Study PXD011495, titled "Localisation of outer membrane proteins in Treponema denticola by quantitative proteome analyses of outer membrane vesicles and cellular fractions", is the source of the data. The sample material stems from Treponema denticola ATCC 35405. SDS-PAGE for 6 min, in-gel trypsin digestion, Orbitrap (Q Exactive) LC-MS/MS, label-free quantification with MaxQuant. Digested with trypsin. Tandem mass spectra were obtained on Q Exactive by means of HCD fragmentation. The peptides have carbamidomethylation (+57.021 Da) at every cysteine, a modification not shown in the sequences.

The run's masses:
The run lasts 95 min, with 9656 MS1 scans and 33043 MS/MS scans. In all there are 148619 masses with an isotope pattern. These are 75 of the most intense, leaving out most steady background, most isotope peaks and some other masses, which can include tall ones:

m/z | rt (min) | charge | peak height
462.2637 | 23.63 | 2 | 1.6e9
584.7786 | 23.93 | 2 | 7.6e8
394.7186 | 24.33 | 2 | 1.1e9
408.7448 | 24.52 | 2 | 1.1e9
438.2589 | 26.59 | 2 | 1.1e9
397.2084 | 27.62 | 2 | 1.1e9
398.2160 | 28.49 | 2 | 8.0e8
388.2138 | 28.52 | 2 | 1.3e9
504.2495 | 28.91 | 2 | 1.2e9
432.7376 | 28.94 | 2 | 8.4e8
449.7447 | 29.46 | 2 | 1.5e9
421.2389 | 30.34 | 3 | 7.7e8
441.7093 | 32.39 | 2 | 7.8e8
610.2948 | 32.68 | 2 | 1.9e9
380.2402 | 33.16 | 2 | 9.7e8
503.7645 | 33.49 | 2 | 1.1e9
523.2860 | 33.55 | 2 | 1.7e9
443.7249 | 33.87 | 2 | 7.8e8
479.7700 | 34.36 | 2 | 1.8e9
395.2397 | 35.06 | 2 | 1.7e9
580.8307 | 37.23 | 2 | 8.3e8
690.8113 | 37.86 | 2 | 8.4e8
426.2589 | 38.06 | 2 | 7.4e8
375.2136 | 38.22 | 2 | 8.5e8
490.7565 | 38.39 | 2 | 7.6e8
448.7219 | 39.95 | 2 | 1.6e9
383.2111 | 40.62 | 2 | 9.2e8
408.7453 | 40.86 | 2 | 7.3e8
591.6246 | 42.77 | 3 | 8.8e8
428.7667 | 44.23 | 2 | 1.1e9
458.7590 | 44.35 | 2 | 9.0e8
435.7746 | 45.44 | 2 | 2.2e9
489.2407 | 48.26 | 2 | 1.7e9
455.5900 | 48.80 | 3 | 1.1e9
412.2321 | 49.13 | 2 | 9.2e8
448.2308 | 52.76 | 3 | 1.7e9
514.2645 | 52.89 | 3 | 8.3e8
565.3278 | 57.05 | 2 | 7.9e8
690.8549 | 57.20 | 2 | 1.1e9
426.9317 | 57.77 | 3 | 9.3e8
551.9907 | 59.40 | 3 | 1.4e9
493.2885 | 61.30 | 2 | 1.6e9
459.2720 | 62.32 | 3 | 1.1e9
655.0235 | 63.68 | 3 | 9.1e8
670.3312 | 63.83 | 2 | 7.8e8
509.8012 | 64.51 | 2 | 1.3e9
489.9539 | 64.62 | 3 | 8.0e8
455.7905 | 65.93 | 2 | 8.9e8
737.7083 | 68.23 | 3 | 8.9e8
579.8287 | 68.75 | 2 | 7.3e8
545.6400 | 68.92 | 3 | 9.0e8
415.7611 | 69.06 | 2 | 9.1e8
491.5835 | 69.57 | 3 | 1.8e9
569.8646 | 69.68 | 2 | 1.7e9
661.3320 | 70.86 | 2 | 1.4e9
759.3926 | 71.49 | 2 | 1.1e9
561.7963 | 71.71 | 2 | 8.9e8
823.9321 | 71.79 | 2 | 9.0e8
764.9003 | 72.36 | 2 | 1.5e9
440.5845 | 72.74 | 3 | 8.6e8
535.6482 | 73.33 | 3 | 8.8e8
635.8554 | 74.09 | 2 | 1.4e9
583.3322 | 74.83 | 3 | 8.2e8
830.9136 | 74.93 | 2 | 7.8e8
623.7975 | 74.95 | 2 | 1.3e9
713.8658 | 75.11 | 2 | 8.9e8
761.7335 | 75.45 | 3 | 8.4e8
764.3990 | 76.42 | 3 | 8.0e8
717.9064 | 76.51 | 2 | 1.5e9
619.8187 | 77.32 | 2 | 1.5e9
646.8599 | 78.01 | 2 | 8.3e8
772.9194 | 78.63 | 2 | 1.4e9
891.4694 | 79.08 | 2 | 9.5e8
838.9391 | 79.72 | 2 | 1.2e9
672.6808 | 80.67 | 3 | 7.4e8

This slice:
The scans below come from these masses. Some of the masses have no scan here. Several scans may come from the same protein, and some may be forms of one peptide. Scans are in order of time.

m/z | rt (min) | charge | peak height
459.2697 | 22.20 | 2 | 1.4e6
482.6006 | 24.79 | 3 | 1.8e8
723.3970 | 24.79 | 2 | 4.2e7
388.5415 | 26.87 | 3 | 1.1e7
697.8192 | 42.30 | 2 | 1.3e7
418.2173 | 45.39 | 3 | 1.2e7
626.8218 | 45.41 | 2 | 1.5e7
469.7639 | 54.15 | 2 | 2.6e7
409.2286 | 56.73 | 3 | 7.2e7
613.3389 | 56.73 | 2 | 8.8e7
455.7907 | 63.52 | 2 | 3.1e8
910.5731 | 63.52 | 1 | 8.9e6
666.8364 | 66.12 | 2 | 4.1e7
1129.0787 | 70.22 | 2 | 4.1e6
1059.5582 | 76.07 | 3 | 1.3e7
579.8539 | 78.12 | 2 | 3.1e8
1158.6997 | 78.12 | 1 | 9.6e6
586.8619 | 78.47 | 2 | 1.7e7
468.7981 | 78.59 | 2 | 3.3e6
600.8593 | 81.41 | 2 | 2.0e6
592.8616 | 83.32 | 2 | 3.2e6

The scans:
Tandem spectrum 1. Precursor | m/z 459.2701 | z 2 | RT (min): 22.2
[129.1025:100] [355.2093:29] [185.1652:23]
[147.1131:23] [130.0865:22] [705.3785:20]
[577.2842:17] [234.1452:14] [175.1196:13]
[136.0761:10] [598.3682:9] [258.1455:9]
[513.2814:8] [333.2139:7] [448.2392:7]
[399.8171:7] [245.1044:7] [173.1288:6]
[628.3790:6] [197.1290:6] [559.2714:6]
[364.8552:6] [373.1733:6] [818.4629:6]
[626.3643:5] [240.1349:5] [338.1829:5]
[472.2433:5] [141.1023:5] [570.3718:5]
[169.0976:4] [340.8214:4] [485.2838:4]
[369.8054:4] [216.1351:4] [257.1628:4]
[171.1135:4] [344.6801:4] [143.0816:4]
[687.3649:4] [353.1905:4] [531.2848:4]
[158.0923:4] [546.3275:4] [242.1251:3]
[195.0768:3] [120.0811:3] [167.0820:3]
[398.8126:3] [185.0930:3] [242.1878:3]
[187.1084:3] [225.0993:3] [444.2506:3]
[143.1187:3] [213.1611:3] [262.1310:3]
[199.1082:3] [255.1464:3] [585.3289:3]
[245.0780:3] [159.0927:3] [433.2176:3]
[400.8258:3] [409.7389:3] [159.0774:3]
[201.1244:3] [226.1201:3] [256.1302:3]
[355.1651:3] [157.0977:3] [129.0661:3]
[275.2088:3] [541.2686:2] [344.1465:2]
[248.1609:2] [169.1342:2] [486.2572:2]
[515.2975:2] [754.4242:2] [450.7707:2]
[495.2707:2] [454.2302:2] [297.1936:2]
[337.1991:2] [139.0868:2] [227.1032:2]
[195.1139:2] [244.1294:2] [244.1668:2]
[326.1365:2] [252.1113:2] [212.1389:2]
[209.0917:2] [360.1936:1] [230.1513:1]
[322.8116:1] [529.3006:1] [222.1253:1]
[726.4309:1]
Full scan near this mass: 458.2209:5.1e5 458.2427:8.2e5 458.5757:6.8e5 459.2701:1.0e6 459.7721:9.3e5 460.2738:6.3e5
Proposed peptides: {"VLKEDVSK": "near certain"}
From: Large ribosomal subunit protein bL12 (rplL, Q73JJ6)
Assigned peaks: {"y1": 147.11, "y2": 234.15, "y3": 333.21, "y4": 448.24, "y5": 577.28, "y6": 705.38, "y6(2+)": 353.19, "y7": 818.46, "y7(2+)": 409.74, "b2": 213.16, "b5": 585.33, "y1-H2O": 129.10, "y1-NH3": 130.09, "y2-H2O": 216.14, "y5-H2O": 559.27, "y6-H2O": 687.36, "y6-NH3(2+)": 344.68, "a2": 185.17, "int(EDV-H2O)": 326.14, "int(EDV)": 344.15, "int(KED)": 373.17, "int(KEDV)": 472.24, "int(LKED)": 486.26}

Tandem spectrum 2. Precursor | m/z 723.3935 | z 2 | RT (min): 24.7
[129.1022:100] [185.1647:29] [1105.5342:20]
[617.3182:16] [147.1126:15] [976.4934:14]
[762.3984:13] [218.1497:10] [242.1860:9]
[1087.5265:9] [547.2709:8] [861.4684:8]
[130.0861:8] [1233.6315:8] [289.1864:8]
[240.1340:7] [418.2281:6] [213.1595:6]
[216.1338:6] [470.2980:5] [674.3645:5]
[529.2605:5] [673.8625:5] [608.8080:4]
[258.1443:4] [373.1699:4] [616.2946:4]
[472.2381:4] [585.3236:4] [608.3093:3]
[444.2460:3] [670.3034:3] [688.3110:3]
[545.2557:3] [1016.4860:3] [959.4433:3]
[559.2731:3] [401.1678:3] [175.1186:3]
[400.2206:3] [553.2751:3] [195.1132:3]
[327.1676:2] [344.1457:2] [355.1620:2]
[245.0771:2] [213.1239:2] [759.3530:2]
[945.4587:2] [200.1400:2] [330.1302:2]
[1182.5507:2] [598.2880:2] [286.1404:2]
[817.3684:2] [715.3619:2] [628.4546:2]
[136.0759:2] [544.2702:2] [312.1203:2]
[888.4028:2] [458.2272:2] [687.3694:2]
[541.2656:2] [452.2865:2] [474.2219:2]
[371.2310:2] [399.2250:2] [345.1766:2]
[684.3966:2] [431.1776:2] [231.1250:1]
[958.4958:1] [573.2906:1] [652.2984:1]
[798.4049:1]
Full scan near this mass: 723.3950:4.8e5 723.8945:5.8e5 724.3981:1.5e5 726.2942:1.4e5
Against scan 1, this peptide measures about 528.25 Da heavier. Shared peaks include scan 1's b2, b5 and y1. Moved by the same mass: that scan's y2 to 762.40 (y7 here), y3 to 861.47 (y8 here), y4 to 976.49 (y9 here), y5 to 1105.53 (y10 here), y6 to 1233.63 (y11 here).
Proposed peptides: {"VLKEDVSKEEAAK": "very likely"}
From: Large ribosomal subunit protein bL12 (rplL, Q73JJ6)
Assigned peaks: {"y1": 147.11, "y2": 218.15, "y3": 289.19, "y4": 418.23, "y5": 547.27, "y7": 762.40, "y8": 861.47, "y9": 976.49, "y10": 1105.53, "y10(2+)": 553.28, "y11": 1233.63, "y11(2+)": 617.32, "y12(2+)": 673.86, "b2": 213.16, "b4": 470.30, "b5": 585.32, "b6": 684.40, "y1-H2O": 129.10, "y1-NH3": 130.09, "y2-H2O": 200.14, "y4-H2O": 400.22, "y5-H2O": 529.26, "y10-H2O": 1087.53, "y10-H2O(2+)": 544.27, "y11-H2O(2+)": 608.31, "y11-NH3(2+)": 608.81, "b4-H2O": 452.29, "a2": 185.16, "int(SK)": 216.13, "int(KE-H2O)": 240.13, "int(LK)": 242.19, "int(ED)": 245.08, "int(KE)": 258.14, "int(EEA-H2O)": 312.12, "int(SKE-H2O)": 327.17, "int(EEA)": 330.13, "int(EDV)": 344.15, "int(SKE)": 345.18, "int(KED-H2O)": 355.16, "int(LKE)": 371.23, "int(KED)": 373.17, "int(EEAA)": 401.17, "int(EDVS)": 431.18, "int(VSKE)": 444.25, "int(KEEA)": 458.23, "int(KEDV)": 472.24, "int(SKEE)": 474.22, "y12(2+) isotope": 674.36}

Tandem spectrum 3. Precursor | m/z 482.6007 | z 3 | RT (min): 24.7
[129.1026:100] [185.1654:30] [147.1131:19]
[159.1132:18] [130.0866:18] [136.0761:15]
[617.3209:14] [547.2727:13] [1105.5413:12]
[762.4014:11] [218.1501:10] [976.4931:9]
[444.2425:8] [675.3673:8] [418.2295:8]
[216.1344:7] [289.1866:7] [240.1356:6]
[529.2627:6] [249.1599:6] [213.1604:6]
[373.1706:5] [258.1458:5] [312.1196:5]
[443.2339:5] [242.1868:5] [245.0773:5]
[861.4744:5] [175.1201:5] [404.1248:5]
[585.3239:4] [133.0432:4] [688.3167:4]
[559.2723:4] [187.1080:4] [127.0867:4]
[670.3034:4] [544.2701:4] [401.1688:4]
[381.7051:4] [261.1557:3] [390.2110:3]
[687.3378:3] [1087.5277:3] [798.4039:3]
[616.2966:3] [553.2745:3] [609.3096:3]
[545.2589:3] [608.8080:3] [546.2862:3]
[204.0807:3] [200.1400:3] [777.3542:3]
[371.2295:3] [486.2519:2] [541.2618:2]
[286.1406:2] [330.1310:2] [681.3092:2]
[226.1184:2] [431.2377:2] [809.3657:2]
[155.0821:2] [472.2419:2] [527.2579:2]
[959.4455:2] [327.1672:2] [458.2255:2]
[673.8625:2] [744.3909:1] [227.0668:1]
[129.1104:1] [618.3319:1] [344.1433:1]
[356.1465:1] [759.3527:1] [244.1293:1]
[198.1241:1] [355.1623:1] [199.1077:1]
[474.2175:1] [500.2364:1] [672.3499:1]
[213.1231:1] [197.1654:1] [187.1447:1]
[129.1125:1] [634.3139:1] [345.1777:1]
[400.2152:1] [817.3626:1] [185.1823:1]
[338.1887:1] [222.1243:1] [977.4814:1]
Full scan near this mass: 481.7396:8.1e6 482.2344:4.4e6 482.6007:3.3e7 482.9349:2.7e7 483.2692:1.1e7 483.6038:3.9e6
Same neutral mass as scan 2, at another charge and at about the same time. Recurring here: scan 2's y5, y7, y8, y9, y10, y10(2+), y11(2+) and y12(2+).
Proposed peptides: {"VLKEDVSKEEAAK": "near certain"}
From: Large ribosomal subunit protein bL12 (rplL, Q73JJ6)
Assigned peaks: {"y1": 147.11, "y2": 218.15, "y3": 289.19, "y4": 418.23, "y5": 547.27, "y6": 675.37, "y6(2+)": 338.19, "y7": 762.40, "y7(2+)": 381.71, "y8": 861.47, "y8(2+)": 431.24, "y9": 976.49, "y10": 1105.54, "y10(2+)": 553.27, "y11(2+)": 617.32, "y12(2+)": 673.86, "b2": 213.16, "b5": 585.32, "y1-H2O": 129.10, "y1-NH3": 130.09, "y2-H2O": 200.14, "y4-H2O": 400.22, "y5-H2O": 529.26, "y7-H2O": 744.39, "y10-H2O": 1087.53, "y10-H2O(2+)": 544.27, "y11-NH3(2+)": 608.81, "a2": 185.17, "int(EEA-H2O)": 312.12, "int(SKE-H2O)": 327.17, "int(EEA)": 330.13, "int(EDV)": 344.14, "int(SKE)": 345.18, "int(KED-H2O)": 355.16, "int(LKE)": 371.23, "int(KED)": 373.17, "int(EEAA)": 401.17, "int(VSKE)": 444.24, "int(KEEA)": 458.23, "int(KEDV)": 472.24, "int(SKEE)": 474.22, "y11-NH3(2+) isotope": 609.31}

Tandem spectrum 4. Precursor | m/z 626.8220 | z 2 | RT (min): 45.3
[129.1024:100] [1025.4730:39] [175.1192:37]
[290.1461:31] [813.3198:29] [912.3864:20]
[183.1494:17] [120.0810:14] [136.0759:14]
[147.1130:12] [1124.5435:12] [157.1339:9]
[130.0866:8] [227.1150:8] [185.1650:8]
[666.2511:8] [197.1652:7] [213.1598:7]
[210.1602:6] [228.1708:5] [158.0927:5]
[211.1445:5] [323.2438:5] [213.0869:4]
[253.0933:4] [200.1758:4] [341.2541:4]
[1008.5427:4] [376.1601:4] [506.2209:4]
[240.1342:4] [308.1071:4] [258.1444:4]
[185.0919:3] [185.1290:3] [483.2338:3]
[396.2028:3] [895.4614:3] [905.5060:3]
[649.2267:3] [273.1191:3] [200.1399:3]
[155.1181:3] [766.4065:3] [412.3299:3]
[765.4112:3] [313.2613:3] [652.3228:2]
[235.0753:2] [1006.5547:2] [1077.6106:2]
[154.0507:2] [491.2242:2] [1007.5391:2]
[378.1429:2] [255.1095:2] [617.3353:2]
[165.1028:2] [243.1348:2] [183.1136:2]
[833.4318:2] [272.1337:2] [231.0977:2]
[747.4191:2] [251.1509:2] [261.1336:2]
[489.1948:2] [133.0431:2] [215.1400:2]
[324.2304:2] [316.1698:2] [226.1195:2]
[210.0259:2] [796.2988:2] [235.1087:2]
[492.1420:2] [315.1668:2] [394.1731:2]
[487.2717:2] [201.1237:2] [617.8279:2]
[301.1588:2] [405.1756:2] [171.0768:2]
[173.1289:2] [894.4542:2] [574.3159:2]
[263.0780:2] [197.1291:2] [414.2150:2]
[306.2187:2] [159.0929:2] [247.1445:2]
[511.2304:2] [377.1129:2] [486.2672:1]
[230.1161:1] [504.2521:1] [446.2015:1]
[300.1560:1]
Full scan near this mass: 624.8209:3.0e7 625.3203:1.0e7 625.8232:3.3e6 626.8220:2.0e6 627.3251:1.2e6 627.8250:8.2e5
Proposed peptides: {"KVLVFCTDDR": "near certain"}
From: Large ribosomal subunit protein uL1 (rplA, Q73JJ4)
Assigned peaks: {"y1": 175.12, "y2": 290.15, "y3": 405.18, "y4": 506.22, "y5": 666.25, "y6": 813.32, "y7": 912.39, "y8": 1025.47, "y9": 1124.54, "b2": 228.17, "b3": 341.25, "b6": 747.42, "y1-NH3": 158.09, "y2-H2O": 272.13, "y2-NH3": 273.12, "y4-NH3": 489.19, "y5-NH3": 649.23, "y6-NH3": 796.30, "b2-H2O": 210.16, "b2-NH3": 211.14, "b3-H2O": 323.24, "b3-NH3": 324.23, "a2": 200.18, "a3": 313.26, "int(VL-CO)": 185.17, "int(VL)": 213.16, "int(VF)": 247.14, "int(FC)": 308.11, "int(CTD)": 377.11, "int(CTDD)": 492.14, "immonium F": 120.08, "immonium C(cam)": 133.04}

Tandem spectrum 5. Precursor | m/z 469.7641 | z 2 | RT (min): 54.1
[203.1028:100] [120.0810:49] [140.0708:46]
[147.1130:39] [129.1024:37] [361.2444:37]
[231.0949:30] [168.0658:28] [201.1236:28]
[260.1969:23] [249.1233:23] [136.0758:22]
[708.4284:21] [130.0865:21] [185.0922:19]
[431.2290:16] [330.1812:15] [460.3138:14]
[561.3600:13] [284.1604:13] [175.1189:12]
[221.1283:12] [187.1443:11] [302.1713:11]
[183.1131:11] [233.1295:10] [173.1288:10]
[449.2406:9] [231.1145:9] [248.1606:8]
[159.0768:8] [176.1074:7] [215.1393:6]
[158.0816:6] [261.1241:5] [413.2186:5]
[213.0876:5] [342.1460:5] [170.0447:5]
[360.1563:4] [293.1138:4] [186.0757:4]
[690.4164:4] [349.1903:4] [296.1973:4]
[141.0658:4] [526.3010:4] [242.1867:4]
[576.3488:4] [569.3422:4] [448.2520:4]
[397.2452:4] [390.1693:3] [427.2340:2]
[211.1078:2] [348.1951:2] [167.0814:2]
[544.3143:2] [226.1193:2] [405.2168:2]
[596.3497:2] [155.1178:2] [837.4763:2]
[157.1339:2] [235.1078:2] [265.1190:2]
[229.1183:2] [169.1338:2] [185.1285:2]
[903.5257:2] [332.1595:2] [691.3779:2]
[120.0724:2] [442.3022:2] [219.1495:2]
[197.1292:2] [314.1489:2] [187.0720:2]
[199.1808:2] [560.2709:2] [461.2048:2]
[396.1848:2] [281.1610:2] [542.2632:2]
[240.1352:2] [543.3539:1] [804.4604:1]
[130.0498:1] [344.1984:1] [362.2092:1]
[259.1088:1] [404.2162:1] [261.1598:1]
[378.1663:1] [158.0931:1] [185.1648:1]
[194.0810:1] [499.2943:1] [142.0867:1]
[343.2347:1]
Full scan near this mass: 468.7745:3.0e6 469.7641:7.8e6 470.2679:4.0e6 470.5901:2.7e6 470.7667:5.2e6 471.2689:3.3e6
Proposed peptides: {"TEFTVTLK": "near certain"}
From: Large ribosomal subunit protein bL12 (rplL, Q73JJ6)
Assigned peaks: {"y1": 147.11, "y2": 260.20, "y3": 361.24, "y4": 460.31, "y5": 561.36, "y6": 708.43, "y7": 837.48, "b2": 231.09, "b3": 378.17, "y1-H2O": 129.10, "y1-NH3": 130.09, "y2-H2O": 242.19, "y3-H2O": 343.23, "y4-H2O": 442.30, "y5-H2O": 543.35, "y6-H2O": 690.42, "b2-H2O": 213.09, "b3-H2O": 360.16, "b4-H2O": 461.20, "b5-H2O": 560.27, "a2": 203.10, "int(TV-CO)": 173.13, "int(TV-H2O)": 183.11, "int(TL-CO)": 187.14, "int(TL-H2O)": 197.13, "int(TV)": 201.12, "int(TL)": 215.14, "int(FT-CO)": 221.13, "int(FT-H2O)": 231.11, "int(FT)": 249.12, "int(TVT-H2O)": 284.16, "int(TVT)": 302.17, "int(FTVT)": 449.24, "immonium F": 120.08}

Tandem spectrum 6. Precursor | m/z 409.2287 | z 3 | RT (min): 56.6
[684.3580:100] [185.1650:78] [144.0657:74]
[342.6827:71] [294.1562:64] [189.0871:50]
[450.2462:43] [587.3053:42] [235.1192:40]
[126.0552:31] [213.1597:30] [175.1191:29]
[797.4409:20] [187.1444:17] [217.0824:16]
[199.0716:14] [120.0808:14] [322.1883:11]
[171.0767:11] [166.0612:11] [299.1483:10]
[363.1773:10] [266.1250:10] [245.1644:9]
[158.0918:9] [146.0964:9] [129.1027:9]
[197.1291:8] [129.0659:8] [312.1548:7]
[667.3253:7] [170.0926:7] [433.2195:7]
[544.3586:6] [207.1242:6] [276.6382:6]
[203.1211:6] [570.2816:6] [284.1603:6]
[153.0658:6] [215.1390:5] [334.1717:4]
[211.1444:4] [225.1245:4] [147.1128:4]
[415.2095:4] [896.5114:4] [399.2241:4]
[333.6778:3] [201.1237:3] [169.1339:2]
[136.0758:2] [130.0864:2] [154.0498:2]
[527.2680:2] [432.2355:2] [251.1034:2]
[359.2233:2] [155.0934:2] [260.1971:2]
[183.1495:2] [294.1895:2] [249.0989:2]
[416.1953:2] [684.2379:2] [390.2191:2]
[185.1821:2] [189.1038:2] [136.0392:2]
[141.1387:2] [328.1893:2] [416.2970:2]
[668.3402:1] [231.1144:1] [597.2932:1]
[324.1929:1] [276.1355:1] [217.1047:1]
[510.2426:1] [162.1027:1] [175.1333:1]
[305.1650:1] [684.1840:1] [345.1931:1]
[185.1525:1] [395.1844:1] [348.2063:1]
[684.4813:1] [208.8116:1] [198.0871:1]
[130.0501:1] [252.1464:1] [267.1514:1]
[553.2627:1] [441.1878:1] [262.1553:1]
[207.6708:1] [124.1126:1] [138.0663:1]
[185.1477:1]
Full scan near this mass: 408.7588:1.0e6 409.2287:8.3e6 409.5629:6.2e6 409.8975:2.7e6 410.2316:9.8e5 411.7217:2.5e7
Proposed peptides: {"DTLVLPHQFR": "near certain"}
From: Large ribosomal subunit protein uL1 (rplA, Q73JJ4)
Assigned peaks: {"y1": 175.12, "y2": 322.19, "y3": 450.25, "y4": 587.31, "y4(2+)": 294.16, "y5": 684.36, "y5(2+)": 342.68, "y6": 797.44, "y6(2+)": 399.22, "y7": 896.51, "b2": 217.08, "y1-NH3": 158.09, "y3-H2O": 432.24, "y3-NH3": 433.22, "y4-NH3": 570.28, "y5-NH3": 667.33, "y5-NH3(2+)": 334.17, "b2-H2O": 199.07, "b3-H2O": 312.15, "a2": 189.09, "int(LP-CO)": 183.15, "int(LV-CO)": 185.17, "int(TL-CO)": 187.14, "int(TL-H2O)": 197.13, "int(PH-CO)": 207.12, "int(LP)": 211.14, "int(LV)": 213.16, "int(TL)": 215.14, "int(PH)": 235.12, "int(HQ)": 266.13, "int(QF)": 276.14, "int(LPH)": 348.21, "int(PHQ)": 363.18, "int(PHQF)": 510.24, "immonium F": 120.08}

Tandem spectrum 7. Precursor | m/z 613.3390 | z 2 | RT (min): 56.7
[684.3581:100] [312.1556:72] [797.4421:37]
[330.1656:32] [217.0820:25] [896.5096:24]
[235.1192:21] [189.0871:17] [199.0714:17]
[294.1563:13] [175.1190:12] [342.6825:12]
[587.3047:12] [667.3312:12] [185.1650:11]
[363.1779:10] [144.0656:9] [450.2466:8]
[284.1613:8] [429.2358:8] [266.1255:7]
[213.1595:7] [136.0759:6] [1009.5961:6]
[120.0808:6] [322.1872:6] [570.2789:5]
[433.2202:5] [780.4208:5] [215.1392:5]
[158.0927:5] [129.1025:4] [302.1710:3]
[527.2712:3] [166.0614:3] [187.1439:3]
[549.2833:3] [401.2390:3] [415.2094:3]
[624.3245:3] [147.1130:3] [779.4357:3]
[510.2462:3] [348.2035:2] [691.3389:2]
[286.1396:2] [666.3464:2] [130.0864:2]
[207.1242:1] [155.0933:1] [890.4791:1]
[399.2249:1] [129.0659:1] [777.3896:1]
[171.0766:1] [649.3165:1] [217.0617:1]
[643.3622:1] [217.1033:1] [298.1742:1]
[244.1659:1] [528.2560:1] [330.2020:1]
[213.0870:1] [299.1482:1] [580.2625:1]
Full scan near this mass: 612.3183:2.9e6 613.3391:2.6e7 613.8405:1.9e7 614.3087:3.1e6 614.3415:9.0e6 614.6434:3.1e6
The same neutral mass as scan 6, in a different charge state and at about the same time. Recurring here: scan 6's y2, y3, y4, y5, y5(2+), y6, y6(2+) and y7.
Proposed peptides: {"DTLVLPHQFR": "near certain"}
From: Large ribosomal subunit protein uL1 (rplA, Q73JJ4)
Assigned peaks: {"y1": 175.12, "y2": 322.19, "y3": 450.25, "y4": 587.30, "y5": 684.36, "y5(2+)": 342.68, "y6": 797.44, "y6(2+)": 399.22, "y7": 896.51, "y8": 1009.60, "b2": 217.08, "b3": 330.17, "b4": 429.24, "y1-NH3": 158.09, "y3-NH3": 433.22, "y4-NH3": 570.28, "y5-NH3": 667.33, "y6-NH3": 780.42, "b2-H2O": 199.07, "b3-H2O": 312.16, "a2": 189.09, "a3": 302.17, "a4": 401.24, "int(LV-CO)": 185.17, "int(TL-CO)": 187.14, "int(PH-CO)": 207.12, "int(LV)": 213.16, "int(TL)": 215.14, "int(PH)": 235.12, "int(HQ)": 266.13, "int(LPH)": 348.20, "int(PHQ)": 363.18, "int(PHQF)": 510.25, "immonium F": 120.08}

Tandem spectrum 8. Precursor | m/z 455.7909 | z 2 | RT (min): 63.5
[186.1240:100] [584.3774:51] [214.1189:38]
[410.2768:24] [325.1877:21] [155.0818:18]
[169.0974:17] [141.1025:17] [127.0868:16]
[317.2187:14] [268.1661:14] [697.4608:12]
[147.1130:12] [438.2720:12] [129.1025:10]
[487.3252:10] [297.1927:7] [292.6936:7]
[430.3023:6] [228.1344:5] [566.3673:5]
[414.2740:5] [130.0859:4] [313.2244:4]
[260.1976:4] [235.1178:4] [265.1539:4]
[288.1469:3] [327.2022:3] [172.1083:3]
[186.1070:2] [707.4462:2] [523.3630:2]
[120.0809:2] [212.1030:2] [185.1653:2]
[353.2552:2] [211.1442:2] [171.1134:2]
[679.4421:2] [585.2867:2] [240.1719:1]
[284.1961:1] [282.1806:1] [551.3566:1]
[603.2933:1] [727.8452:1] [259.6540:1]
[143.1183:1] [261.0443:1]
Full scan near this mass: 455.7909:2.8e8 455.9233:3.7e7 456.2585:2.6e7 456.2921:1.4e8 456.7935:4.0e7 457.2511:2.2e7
Proposed peptides: {"NVIPGLGLK": "near certain"}
From: Large ribosomal subunit protein bL12 (rplL, Q73JJ6)
Assigned peaks: {"y1": 147.11, "y2": 260.20, "y3": 317.22, "y4": 430.30, "y5": 487.33, "y6": 584.38, "y6(2+)": 292.69, "y7": 697.46, "b2": 214.12, "b3": 327.20, "y1-H2O": 129.10, "y1-NH3": 130.09, "a2": 186.12, "int(PG-CO)": 127.09, "int(GL-CO)": 143.12, "int(PG)": 155.08, "int(GL)": 171.11, "int(IP)": 211.14, "int(GLG)": 228.13, "int(IPG)": 268.17, "int(LGL)": 284.20, "int(PGLG)": 325.19, "int(PGLGL)": 438.27}

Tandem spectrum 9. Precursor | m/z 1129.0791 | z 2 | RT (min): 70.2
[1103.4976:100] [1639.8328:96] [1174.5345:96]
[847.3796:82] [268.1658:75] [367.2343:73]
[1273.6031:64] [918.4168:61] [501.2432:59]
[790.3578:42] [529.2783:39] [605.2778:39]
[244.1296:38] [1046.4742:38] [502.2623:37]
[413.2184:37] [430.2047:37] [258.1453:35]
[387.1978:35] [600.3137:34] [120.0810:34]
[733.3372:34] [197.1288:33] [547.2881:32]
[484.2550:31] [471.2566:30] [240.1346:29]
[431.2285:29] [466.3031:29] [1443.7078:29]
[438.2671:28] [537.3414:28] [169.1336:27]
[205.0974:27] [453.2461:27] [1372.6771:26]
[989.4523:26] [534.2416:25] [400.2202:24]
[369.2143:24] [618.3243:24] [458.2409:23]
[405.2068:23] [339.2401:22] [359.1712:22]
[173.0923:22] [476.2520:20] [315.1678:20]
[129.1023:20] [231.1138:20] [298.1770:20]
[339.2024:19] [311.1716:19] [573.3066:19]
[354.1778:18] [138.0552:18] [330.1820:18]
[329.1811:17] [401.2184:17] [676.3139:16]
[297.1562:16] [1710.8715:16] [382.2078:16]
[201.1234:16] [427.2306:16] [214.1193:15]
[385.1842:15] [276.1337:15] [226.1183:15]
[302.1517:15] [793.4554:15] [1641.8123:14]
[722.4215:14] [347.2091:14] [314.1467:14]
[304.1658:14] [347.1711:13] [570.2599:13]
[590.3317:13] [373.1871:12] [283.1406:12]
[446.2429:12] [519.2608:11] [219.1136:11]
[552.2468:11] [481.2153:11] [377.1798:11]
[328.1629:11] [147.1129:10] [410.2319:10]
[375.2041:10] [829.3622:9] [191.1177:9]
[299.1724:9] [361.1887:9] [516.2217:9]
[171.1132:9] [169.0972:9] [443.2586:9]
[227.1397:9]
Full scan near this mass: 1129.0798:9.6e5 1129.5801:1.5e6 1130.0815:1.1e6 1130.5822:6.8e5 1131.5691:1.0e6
Proposed peptides: {"FGVTAAAPVAVVAGGAAGGGAAEEEK": "near certain"}
From: Large ribosomal subunit protein bL12 (rplL, Q73JJ6)
Assigned peaks: {"y1": 147.11, "y4": 534.24, "y5": 605.28, "y6": 676.31, "y7": 733.34, "y8": 790.36, "y9": 847.38, "y10": 918.42, "y11": 989.45, "y12": 1046.47, "y13": 1103.50, "y13(2+)": 552.25, "y14": 1174.53, "y15": 1273.60, "y16": 1372.68, "y17": 1443.71, "y19": 1639.83, "y20": 1710.87, "b2": 205.10, "b3": 304.17, "b5": 476.25, "b6": 547.29, "b7": 618.32, "y1-H2O": 129.10, "y2-H2O": 258.15, "y9-H2O": 829.36, "b5-H2O": 458.24, "b6-H2O": 529.28, "b7-H2O": 600.31, "a7": 590.33, "int(AP)": 169.10, "int(PV-CO)": 169.13, "int(VA)": 171.11, "int(TA)": 173.09, "int(PV)": 197.13, "int(VT)": 201.12, "int(AAA)": 214.12, "int(TAA-H2O)": 226.12, "int(AAP)": 240.13, "int(TAA)": 244.13, "int(APV)": 268.17, "int(AAAP)": 311.17, "int(TAAA)": 315.17, "int(GVTA)": 329.18, "int(AAPV)": 339.20, "int(PVAV)": 367.23, "int(PVAVV)": 466.30, "int(PVAVVA)": 537.34, "immonium F": 120.08}

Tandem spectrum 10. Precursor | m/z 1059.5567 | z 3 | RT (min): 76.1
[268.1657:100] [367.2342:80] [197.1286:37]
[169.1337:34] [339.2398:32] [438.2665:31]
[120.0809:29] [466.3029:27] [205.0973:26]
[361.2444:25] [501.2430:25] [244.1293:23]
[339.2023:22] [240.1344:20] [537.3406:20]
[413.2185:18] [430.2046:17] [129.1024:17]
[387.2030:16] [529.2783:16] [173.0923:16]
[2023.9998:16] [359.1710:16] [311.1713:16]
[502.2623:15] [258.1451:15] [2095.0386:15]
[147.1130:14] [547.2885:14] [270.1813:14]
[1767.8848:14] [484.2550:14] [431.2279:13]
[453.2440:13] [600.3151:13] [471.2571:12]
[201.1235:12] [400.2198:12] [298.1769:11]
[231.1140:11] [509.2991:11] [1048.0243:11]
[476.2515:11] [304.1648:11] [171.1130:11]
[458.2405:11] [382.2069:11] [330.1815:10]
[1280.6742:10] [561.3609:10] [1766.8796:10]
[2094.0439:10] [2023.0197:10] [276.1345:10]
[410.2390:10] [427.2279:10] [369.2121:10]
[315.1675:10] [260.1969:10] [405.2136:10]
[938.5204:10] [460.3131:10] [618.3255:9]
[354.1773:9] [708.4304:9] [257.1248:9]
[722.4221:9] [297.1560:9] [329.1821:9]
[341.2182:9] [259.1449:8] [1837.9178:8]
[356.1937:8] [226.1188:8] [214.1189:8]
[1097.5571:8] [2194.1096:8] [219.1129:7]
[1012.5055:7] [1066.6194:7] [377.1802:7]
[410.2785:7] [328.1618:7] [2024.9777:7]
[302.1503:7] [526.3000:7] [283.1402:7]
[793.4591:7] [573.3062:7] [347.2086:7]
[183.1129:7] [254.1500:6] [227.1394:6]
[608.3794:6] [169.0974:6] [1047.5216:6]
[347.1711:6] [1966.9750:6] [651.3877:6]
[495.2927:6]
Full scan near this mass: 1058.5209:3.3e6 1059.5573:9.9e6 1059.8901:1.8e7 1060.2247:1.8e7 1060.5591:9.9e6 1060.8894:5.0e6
Against scan 9, the neutral mass is about 919.50 Da heavier. The peaks in common include that scan's b2, b3, b5, b6, b7 and y1. Shifted by that mass: that scan's y9 to 1766.88 (y17 here), y10 to 1837.92 (y18 here), y14 to 2094.04 (y22 here).
Proposed peptides: {"FGVTAAAPVAVVAGGAAGGGAAEEEKTEFTVTLK": "near certain"}
From: Large ribosomal subunit protein bL12 (rplL, Q73JJ6)
Assigned peaks: {"y1": 147.11, "y2": 260.20, "y3": 361.24, "y4": 460.31, "y5": 561.36, "y6": 708.43, "y8": 938.52, "y9": 1066.62, "y17": 1766.88, "y18": 1837.92, "y22": 2094.04, "y22(2+)": 1047.52, "b2": 205.10, "b3": 304.16, "b4": 405.21, "b5": 476.25, "b6": 547.29, "b7": 618.33, "y1-H2O": 129.10, "y7-H2O(2+)": 410.24, "b4-H2O": 387.20, "b5-H2O": 458.24, "b6-H2O": 529.28, "b7-H2O": 600.32, "int(AAA)": 214.12, "int(TAA-H2O)": 226.12, "int(AAP)": 240.13, "int(TAA)": 244.13, "int(AGGA)": 257.12, "int(GVT)": 258.15, "int(APV)": 268.17, "int(VAV)": 270.18, "int(AAAP)": 311.17, "int(TAAA)": 315.17, "int(GVTA)": 329.18, "int(AAPV)": 339.20, "int(AVVA)": 341.22, "int(PVAV)": 367.23, "int(PVAVV)": 466.30, "int(PVAVVA)": 537.34, "immonium F": 120.08, "y22(2+) isotope": 1048.02, "y17 isotope": 1767.88, "y22 isotope": 2095.04}

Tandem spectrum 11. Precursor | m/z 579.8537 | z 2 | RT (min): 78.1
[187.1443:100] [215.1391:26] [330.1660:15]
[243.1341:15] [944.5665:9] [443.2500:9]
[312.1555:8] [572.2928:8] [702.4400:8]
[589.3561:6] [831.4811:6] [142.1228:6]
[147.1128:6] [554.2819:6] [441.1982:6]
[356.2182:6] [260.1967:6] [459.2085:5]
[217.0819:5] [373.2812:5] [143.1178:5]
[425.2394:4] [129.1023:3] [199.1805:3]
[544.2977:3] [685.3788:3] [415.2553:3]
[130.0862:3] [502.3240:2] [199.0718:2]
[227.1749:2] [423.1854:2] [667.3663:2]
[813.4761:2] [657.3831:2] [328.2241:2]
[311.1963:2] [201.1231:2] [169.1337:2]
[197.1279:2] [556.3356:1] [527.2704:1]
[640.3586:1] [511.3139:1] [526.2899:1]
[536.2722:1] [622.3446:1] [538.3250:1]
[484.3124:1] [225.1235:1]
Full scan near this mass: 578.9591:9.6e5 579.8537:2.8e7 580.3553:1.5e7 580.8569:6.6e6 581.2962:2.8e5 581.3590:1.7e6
Proposed peptides: {"TILELSELIK": "near certain"}
From: Large ribosomal subunit protein bL12 (rplL, Q73JJ6)
Assigned peaks: {"y1": 147.11, "y2": 260.20, "y3": 373.28, "y4": 502.32, "y5": 589.36, "y6": 702.44, "y7": 831.48, "y8": 944.57, "b2": 215.14, "b3": 328.22, "b6": 657.38, "y1-H2O": 129.10, "y1-NH3": 130.09, "y4-H2O": 484.31, "y7-H2O": 813.48, "b2-H2O": 197.13, "a2": 187.14, "int(SE-H2O)": 199.07, "int(IL-CO)": 199.18, "int(LS)": 201.12, "int(SE)": 217.08, "int(LE-H2O)": 225.12, "int(IL)": 227.17, "int(LE)": 243.13, "int(ELS-H2O)": 312.16, "int(ELS)": 330.17, "int(ILE)": 356.22, "int(LELS)": 443.25, "int(ELSE)": 459.21}

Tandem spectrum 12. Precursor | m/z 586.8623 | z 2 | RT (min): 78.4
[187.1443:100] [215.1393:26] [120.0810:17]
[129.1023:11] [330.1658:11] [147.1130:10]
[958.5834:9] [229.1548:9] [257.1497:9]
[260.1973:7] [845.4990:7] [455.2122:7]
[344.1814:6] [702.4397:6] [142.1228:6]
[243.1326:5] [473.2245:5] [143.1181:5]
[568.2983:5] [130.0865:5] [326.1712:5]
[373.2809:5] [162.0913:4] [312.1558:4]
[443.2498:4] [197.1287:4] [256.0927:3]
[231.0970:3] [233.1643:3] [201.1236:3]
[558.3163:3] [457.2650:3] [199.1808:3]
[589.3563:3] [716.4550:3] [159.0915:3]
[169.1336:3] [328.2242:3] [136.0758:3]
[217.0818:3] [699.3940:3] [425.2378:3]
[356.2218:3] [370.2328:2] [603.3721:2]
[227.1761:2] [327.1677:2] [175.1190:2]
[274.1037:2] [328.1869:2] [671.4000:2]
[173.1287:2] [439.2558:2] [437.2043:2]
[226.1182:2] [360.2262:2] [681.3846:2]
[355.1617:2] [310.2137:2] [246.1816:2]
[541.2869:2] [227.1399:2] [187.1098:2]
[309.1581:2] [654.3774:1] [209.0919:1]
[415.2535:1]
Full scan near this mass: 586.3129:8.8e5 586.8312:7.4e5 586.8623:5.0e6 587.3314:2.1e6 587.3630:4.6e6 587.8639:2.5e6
Against scan 11, the neutral mass is about 14.02 Da heavier. The peaks in common include scan 11's b2, b3, y1, y2 and y3. Shifted by that mass: that scan's y5 to 603.37, y6 to 716.46, y7 to 845.50, y8 to 958.58.
Proposed peptides: {"TILELSE(me)LIK": "likely", "TILE(me)LSELIK": "long shot"}
The doubt is over which residue is modified.
From: Large ribosomal subunit protein bL12 (rplL, Q73JJ6), if the peptide is right
Assigned peaks for the first candidate: {"y1": 147.11, "y2": 260.20, "y3": 373.28, "y5": 603.37, "y6": 716.46, "y7": 845.50, "y8": 958.58, "b2": 215.14, "b3": 328.22, "b4": 457.27, "y1-H2O": 129.10, "y1-NH3": 130.09, "b2-H2O": 197.13, "b3-H2O": 310.21, "b4-H2O": 439.26, "a2": 187.14, "int(LS-CO)": 173.13, "int(IL-CO)": 199.18, "int(LS)": 201.12, "int(IL)": 227.18, "int(E(me)L-CO)": 229.15, "int(SE(me))": 231.10, "int(LE)": 243.13, "int(E(me)L)": 257.15, "int(ELS-H2O)": 312.16, "int(LSE(me)-H2O)": 326.17, "int(ELS)": 330.17, "int(LSE(me))": 344.18, "int(E(me)LI)": 370.23, "int(LELS)": 443.25, "int(ELSE(me))": 473.22}

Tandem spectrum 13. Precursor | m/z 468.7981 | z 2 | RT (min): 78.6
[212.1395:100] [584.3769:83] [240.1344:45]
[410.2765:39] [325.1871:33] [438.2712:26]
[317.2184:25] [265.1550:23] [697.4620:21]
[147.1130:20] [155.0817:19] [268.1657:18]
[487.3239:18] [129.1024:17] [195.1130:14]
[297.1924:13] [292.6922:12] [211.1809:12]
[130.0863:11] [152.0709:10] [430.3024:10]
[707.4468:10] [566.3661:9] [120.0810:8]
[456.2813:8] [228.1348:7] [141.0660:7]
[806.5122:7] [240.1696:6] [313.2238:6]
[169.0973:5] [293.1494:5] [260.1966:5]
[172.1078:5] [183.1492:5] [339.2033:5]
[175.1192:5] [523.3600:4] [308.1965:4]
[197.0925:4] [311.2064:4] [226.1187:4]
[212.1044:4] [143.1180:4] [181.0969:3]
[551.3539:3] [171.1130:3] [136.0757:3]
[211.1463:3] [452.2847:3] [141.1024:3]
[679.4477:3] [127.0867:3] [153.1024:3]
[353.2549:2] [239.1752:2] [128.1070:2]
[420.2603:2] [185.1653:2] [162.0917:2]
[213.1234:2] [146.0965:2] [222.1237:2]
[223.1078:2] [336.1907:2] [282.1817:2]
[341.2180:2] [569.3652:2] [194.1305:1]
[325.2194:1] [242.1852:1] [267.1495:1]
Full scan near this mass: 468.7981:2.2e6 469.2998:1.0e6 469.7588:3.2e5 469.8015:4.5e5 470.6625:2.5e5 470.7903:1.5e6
Compared with scan 8, this peptide measures about 26.01 Da heavier. Shared peaks include scan 8's y1, y2, y3, y4, y5, y6, y6(2+) and y7. Shifted by that mass: scan 8's b2 to 240.13.
Proposed peptides: {"(+26)-NVIPGLGLK": "likely"}
From: Large ribosomal subunit protein bL12 (rplL, Q73JJ6), if the peptide is right
Assigned peaks: {"y1": 147.11, "y2": 260.20, "y3": 317.22, "y4": 430.30, "y5": 487.32, "y6": 584.38, "y6(2+)": 292.69, "y7": 697.46, "b1": 141.07, "b2": 240.13, "y1-H2O": 129.10, "y1-NH3": 130.09, "y2-H2O": 242.19, "b2-H2O": 222.12, "b2-NH3": 223.11, "b3-NH3": 336.19, "a2": 212.14, "int(PG-CO)": 127.09, "int(GL-CO)": 143.12, "int(PG)": 155.08, "int(GL)": 171.11, "int(IP-CO)": 183.15, "int(IP)": 211.15, "int(GLG)": 228.13, "int(IPG)": 268.17, "int(PGLG)": 325.19, "int(GLGL)": 341.22, "int(PGLGL)": 438.27}

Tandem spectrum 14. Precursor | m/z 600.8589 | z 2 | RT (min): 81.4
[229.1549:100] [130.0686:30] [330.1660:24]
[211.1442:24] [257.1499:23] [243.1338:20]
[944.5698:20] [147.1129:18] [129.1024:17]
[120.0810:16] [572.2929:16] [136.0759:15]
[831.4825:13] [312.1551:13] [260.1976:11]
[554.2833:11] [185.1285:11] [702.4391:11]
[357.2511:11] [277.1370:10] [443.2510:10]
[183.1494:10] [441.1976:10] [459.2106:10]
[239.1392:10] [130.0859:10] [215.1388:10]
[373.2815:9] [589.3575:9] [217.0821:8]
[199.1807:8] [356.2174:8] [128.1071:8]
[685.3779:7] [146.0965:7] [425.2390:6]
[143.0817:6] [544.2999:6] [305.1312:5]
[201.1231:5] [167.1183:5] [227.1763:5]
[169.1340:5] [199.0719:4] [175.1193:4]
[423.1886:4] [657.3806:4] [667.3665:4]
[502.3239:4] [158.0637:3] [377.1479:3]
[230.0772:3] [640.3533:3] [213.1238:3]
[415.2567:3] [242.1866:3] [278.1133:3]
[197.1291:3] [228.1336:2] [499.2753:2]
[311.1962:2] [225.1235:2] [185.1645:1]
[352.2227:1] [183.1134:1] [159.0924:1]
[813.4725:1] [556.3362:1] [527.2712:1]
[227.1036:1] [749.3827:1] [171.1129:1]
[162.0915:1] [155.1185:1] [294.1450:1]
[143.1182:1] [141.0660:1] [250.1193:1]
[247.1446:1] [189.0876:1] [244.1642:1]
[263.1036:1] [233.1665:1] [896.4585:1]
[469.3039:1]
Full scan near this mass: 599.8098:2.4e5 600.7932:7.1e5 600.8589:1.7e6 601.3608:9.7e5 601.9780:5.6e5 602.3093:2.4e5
Against scan 11, the neutral mass is about 42.01 Da heavier. Shared peaks include that scan's y1, y2, y3, y4, y5, y6, y7 and y8. Moved by the same mass: scan 11's b2 to 257.15.
Proposed peptides: {"(ac)-TILELSELIK": "likely"}
From: Large ribosomal subunit protein bL12 (rplL, Q73JJ6), if the peptide is right
Assigned peaks: {"y1": 147.11, "y2": 260.20, "y3": 373.28, "y4": 502.32, "y5": 589.36, "y6": 702.44, "y7": 831.48, "y8": 944.57, "b2": 257.15, "b4": 499.28, "y1-H2O": 129.10, "y1-NH3": 130.09, "y2-H2O": 242.19, "y7-H2O": 813.47, "b2-H2O": 239.14, "b3-H2O": 352.22, "a2": 229.15, "int(ELS-H2O)": 312.16, "int(ELS)": 330.17, "int(ILE)": 356.22, "int(LELS)": 443.25, "int(ELSE)": 459.21, "int(ILEL)": 469.30}

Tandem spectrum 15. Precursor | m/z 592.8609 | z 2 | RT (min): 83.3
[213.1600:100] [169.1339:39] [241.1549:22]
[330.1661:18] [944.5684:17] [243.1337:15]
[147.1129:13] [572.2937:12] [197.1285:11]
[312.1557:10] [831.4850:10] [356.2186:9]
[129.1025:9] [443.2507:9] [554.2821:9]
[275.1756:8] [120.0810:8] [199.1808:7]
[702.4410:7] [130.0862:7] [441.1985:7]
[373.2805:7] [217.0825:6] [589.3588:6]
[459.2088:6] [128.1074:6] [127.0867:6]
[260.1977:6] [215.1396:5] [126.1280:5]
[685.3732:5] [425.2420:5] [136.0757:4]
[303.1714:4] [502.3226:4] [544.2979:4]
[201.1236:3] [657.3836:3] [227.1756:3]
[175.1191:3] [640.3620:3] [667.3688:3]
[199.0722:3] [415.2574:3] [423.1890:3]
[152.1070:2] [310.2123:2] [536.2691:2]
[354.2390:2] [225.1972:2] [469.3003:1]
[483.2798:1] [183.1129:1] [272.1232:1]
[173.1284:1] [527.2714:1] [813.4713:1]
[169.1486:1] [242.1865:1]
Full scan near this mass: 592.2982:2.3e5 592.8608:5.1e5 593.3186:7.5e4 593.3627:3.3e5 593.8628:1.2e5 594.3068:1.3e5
Against scan 11, the neutral mass is about 26.01 Da heavier. Shared peaks include scan 11's y1, y2, y3, y4, y5, y6, y7 and y8. Moved by the same mass: that scan's b2 to 241.15, b3 to 354.24.
Proposed peptides: {"(+26)-TILELSELIK": "very likely"}
From: Large ribosomal subunit protein bL12 (rplL, Q73JJ6)
Assigned peaks: {"y1": 147.11, "y2": 260.20, "y3": 373.28, "y4": 502.32, "y5": 589.36, "y6": 702.44, "y7": 831.49, "y8": 944.57, "b2": 241.15, "b3": 354.24, "b4": 483.28, "y1-H2O": 129.10, "y1-NH3": 130.09, "y2-H2O": 242.19, "y7-H2O": 813.47, "a2": 213.16, "int(LS-CO)": 173.13, "int(LS-H2O)": 183.11, "int(SE-H2O)": 199.07, "int(IL-CO)": 199.18, "int(LS)": 201.12, "int(LE-CO)": 215.14, "int(SE)": 217.08, "int(IL)": 227.18, "int(LE)": 243.13, "int(ELS-H2O)": 312.16, "int(ELS)": 330.17, "int(ILE)": 356.22, "int(LELS)": 443.25, "int(ELSE)": 459.21, "int(ILEL)": 469.30}

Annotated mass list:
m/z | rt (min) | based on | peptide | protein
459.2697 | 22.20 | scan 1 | VLKEDVSK | rplL
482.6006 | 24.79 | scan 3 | VLKEDVSKEEAAK | rplL
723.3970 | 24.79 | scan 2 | VLKEDVSKEEAAK | rplL
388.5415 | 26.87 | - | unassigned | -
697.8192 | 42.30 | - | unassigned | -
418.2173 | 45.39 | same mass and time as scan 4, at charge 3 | KVLVFCTDDR | rplA
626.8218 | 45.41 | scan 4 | KVLVFCTDDR | rplA
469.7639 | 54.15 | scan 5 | TEFTVTLK | rplL
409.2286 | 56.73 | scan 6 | DTLVLPHQFR | rplA
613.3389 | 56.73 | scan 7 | DTLVLPHQFR | rplA
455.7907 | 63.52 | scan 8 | NVIPGLGLK | rplL
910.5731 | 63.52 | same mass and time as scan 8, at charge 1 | NVIPGLGLK | rplL
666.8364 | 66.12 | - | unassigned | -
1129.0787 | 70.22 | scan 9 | FGVTAAAPVAVVAGGAAGGGAAEEEK | rplL
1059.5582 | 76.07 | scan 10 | FGVTAAAPVAVVAGGAAGGGAAEEEKTEFTVTLK | rplL
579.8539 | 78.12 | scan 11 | TILELSELIK | rplL
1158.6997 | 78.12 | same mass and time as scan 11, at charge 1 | TILELSELIK | rplL
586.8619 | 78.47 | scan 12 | TILELSE(me)LIK (uncertain) | rplL, if the peptide is right
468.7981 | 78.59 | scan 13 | (+26)-NVIPGLGLK (uncertain) | rplL, if the peptide is right
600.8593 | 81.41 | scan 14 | (ac)-TILELSELIK (uncertain) | rplL, if the peptide is right
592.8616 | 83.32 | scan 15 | (+26)-TILELSELIK | rplL

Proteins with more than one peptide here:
- Scans 1, 2, 3, 5, 8, 9, 10, 11 and 15: 7 peptides of Large ribosomal subunit protein bL12 (rplL, Q73JJ6). These scans cover residues 17-26, 32-65, 82-90 and 102-114 of its 129 residues. Scans 12, 13 and 14 may belong here too.
- Scans 4, 6 and 7: 2 peptides of Large ribosomal subunit protein uL1 (rplA, Q73JJ4). These scans cover residues 57-66 and 70-79 of its 226 residues.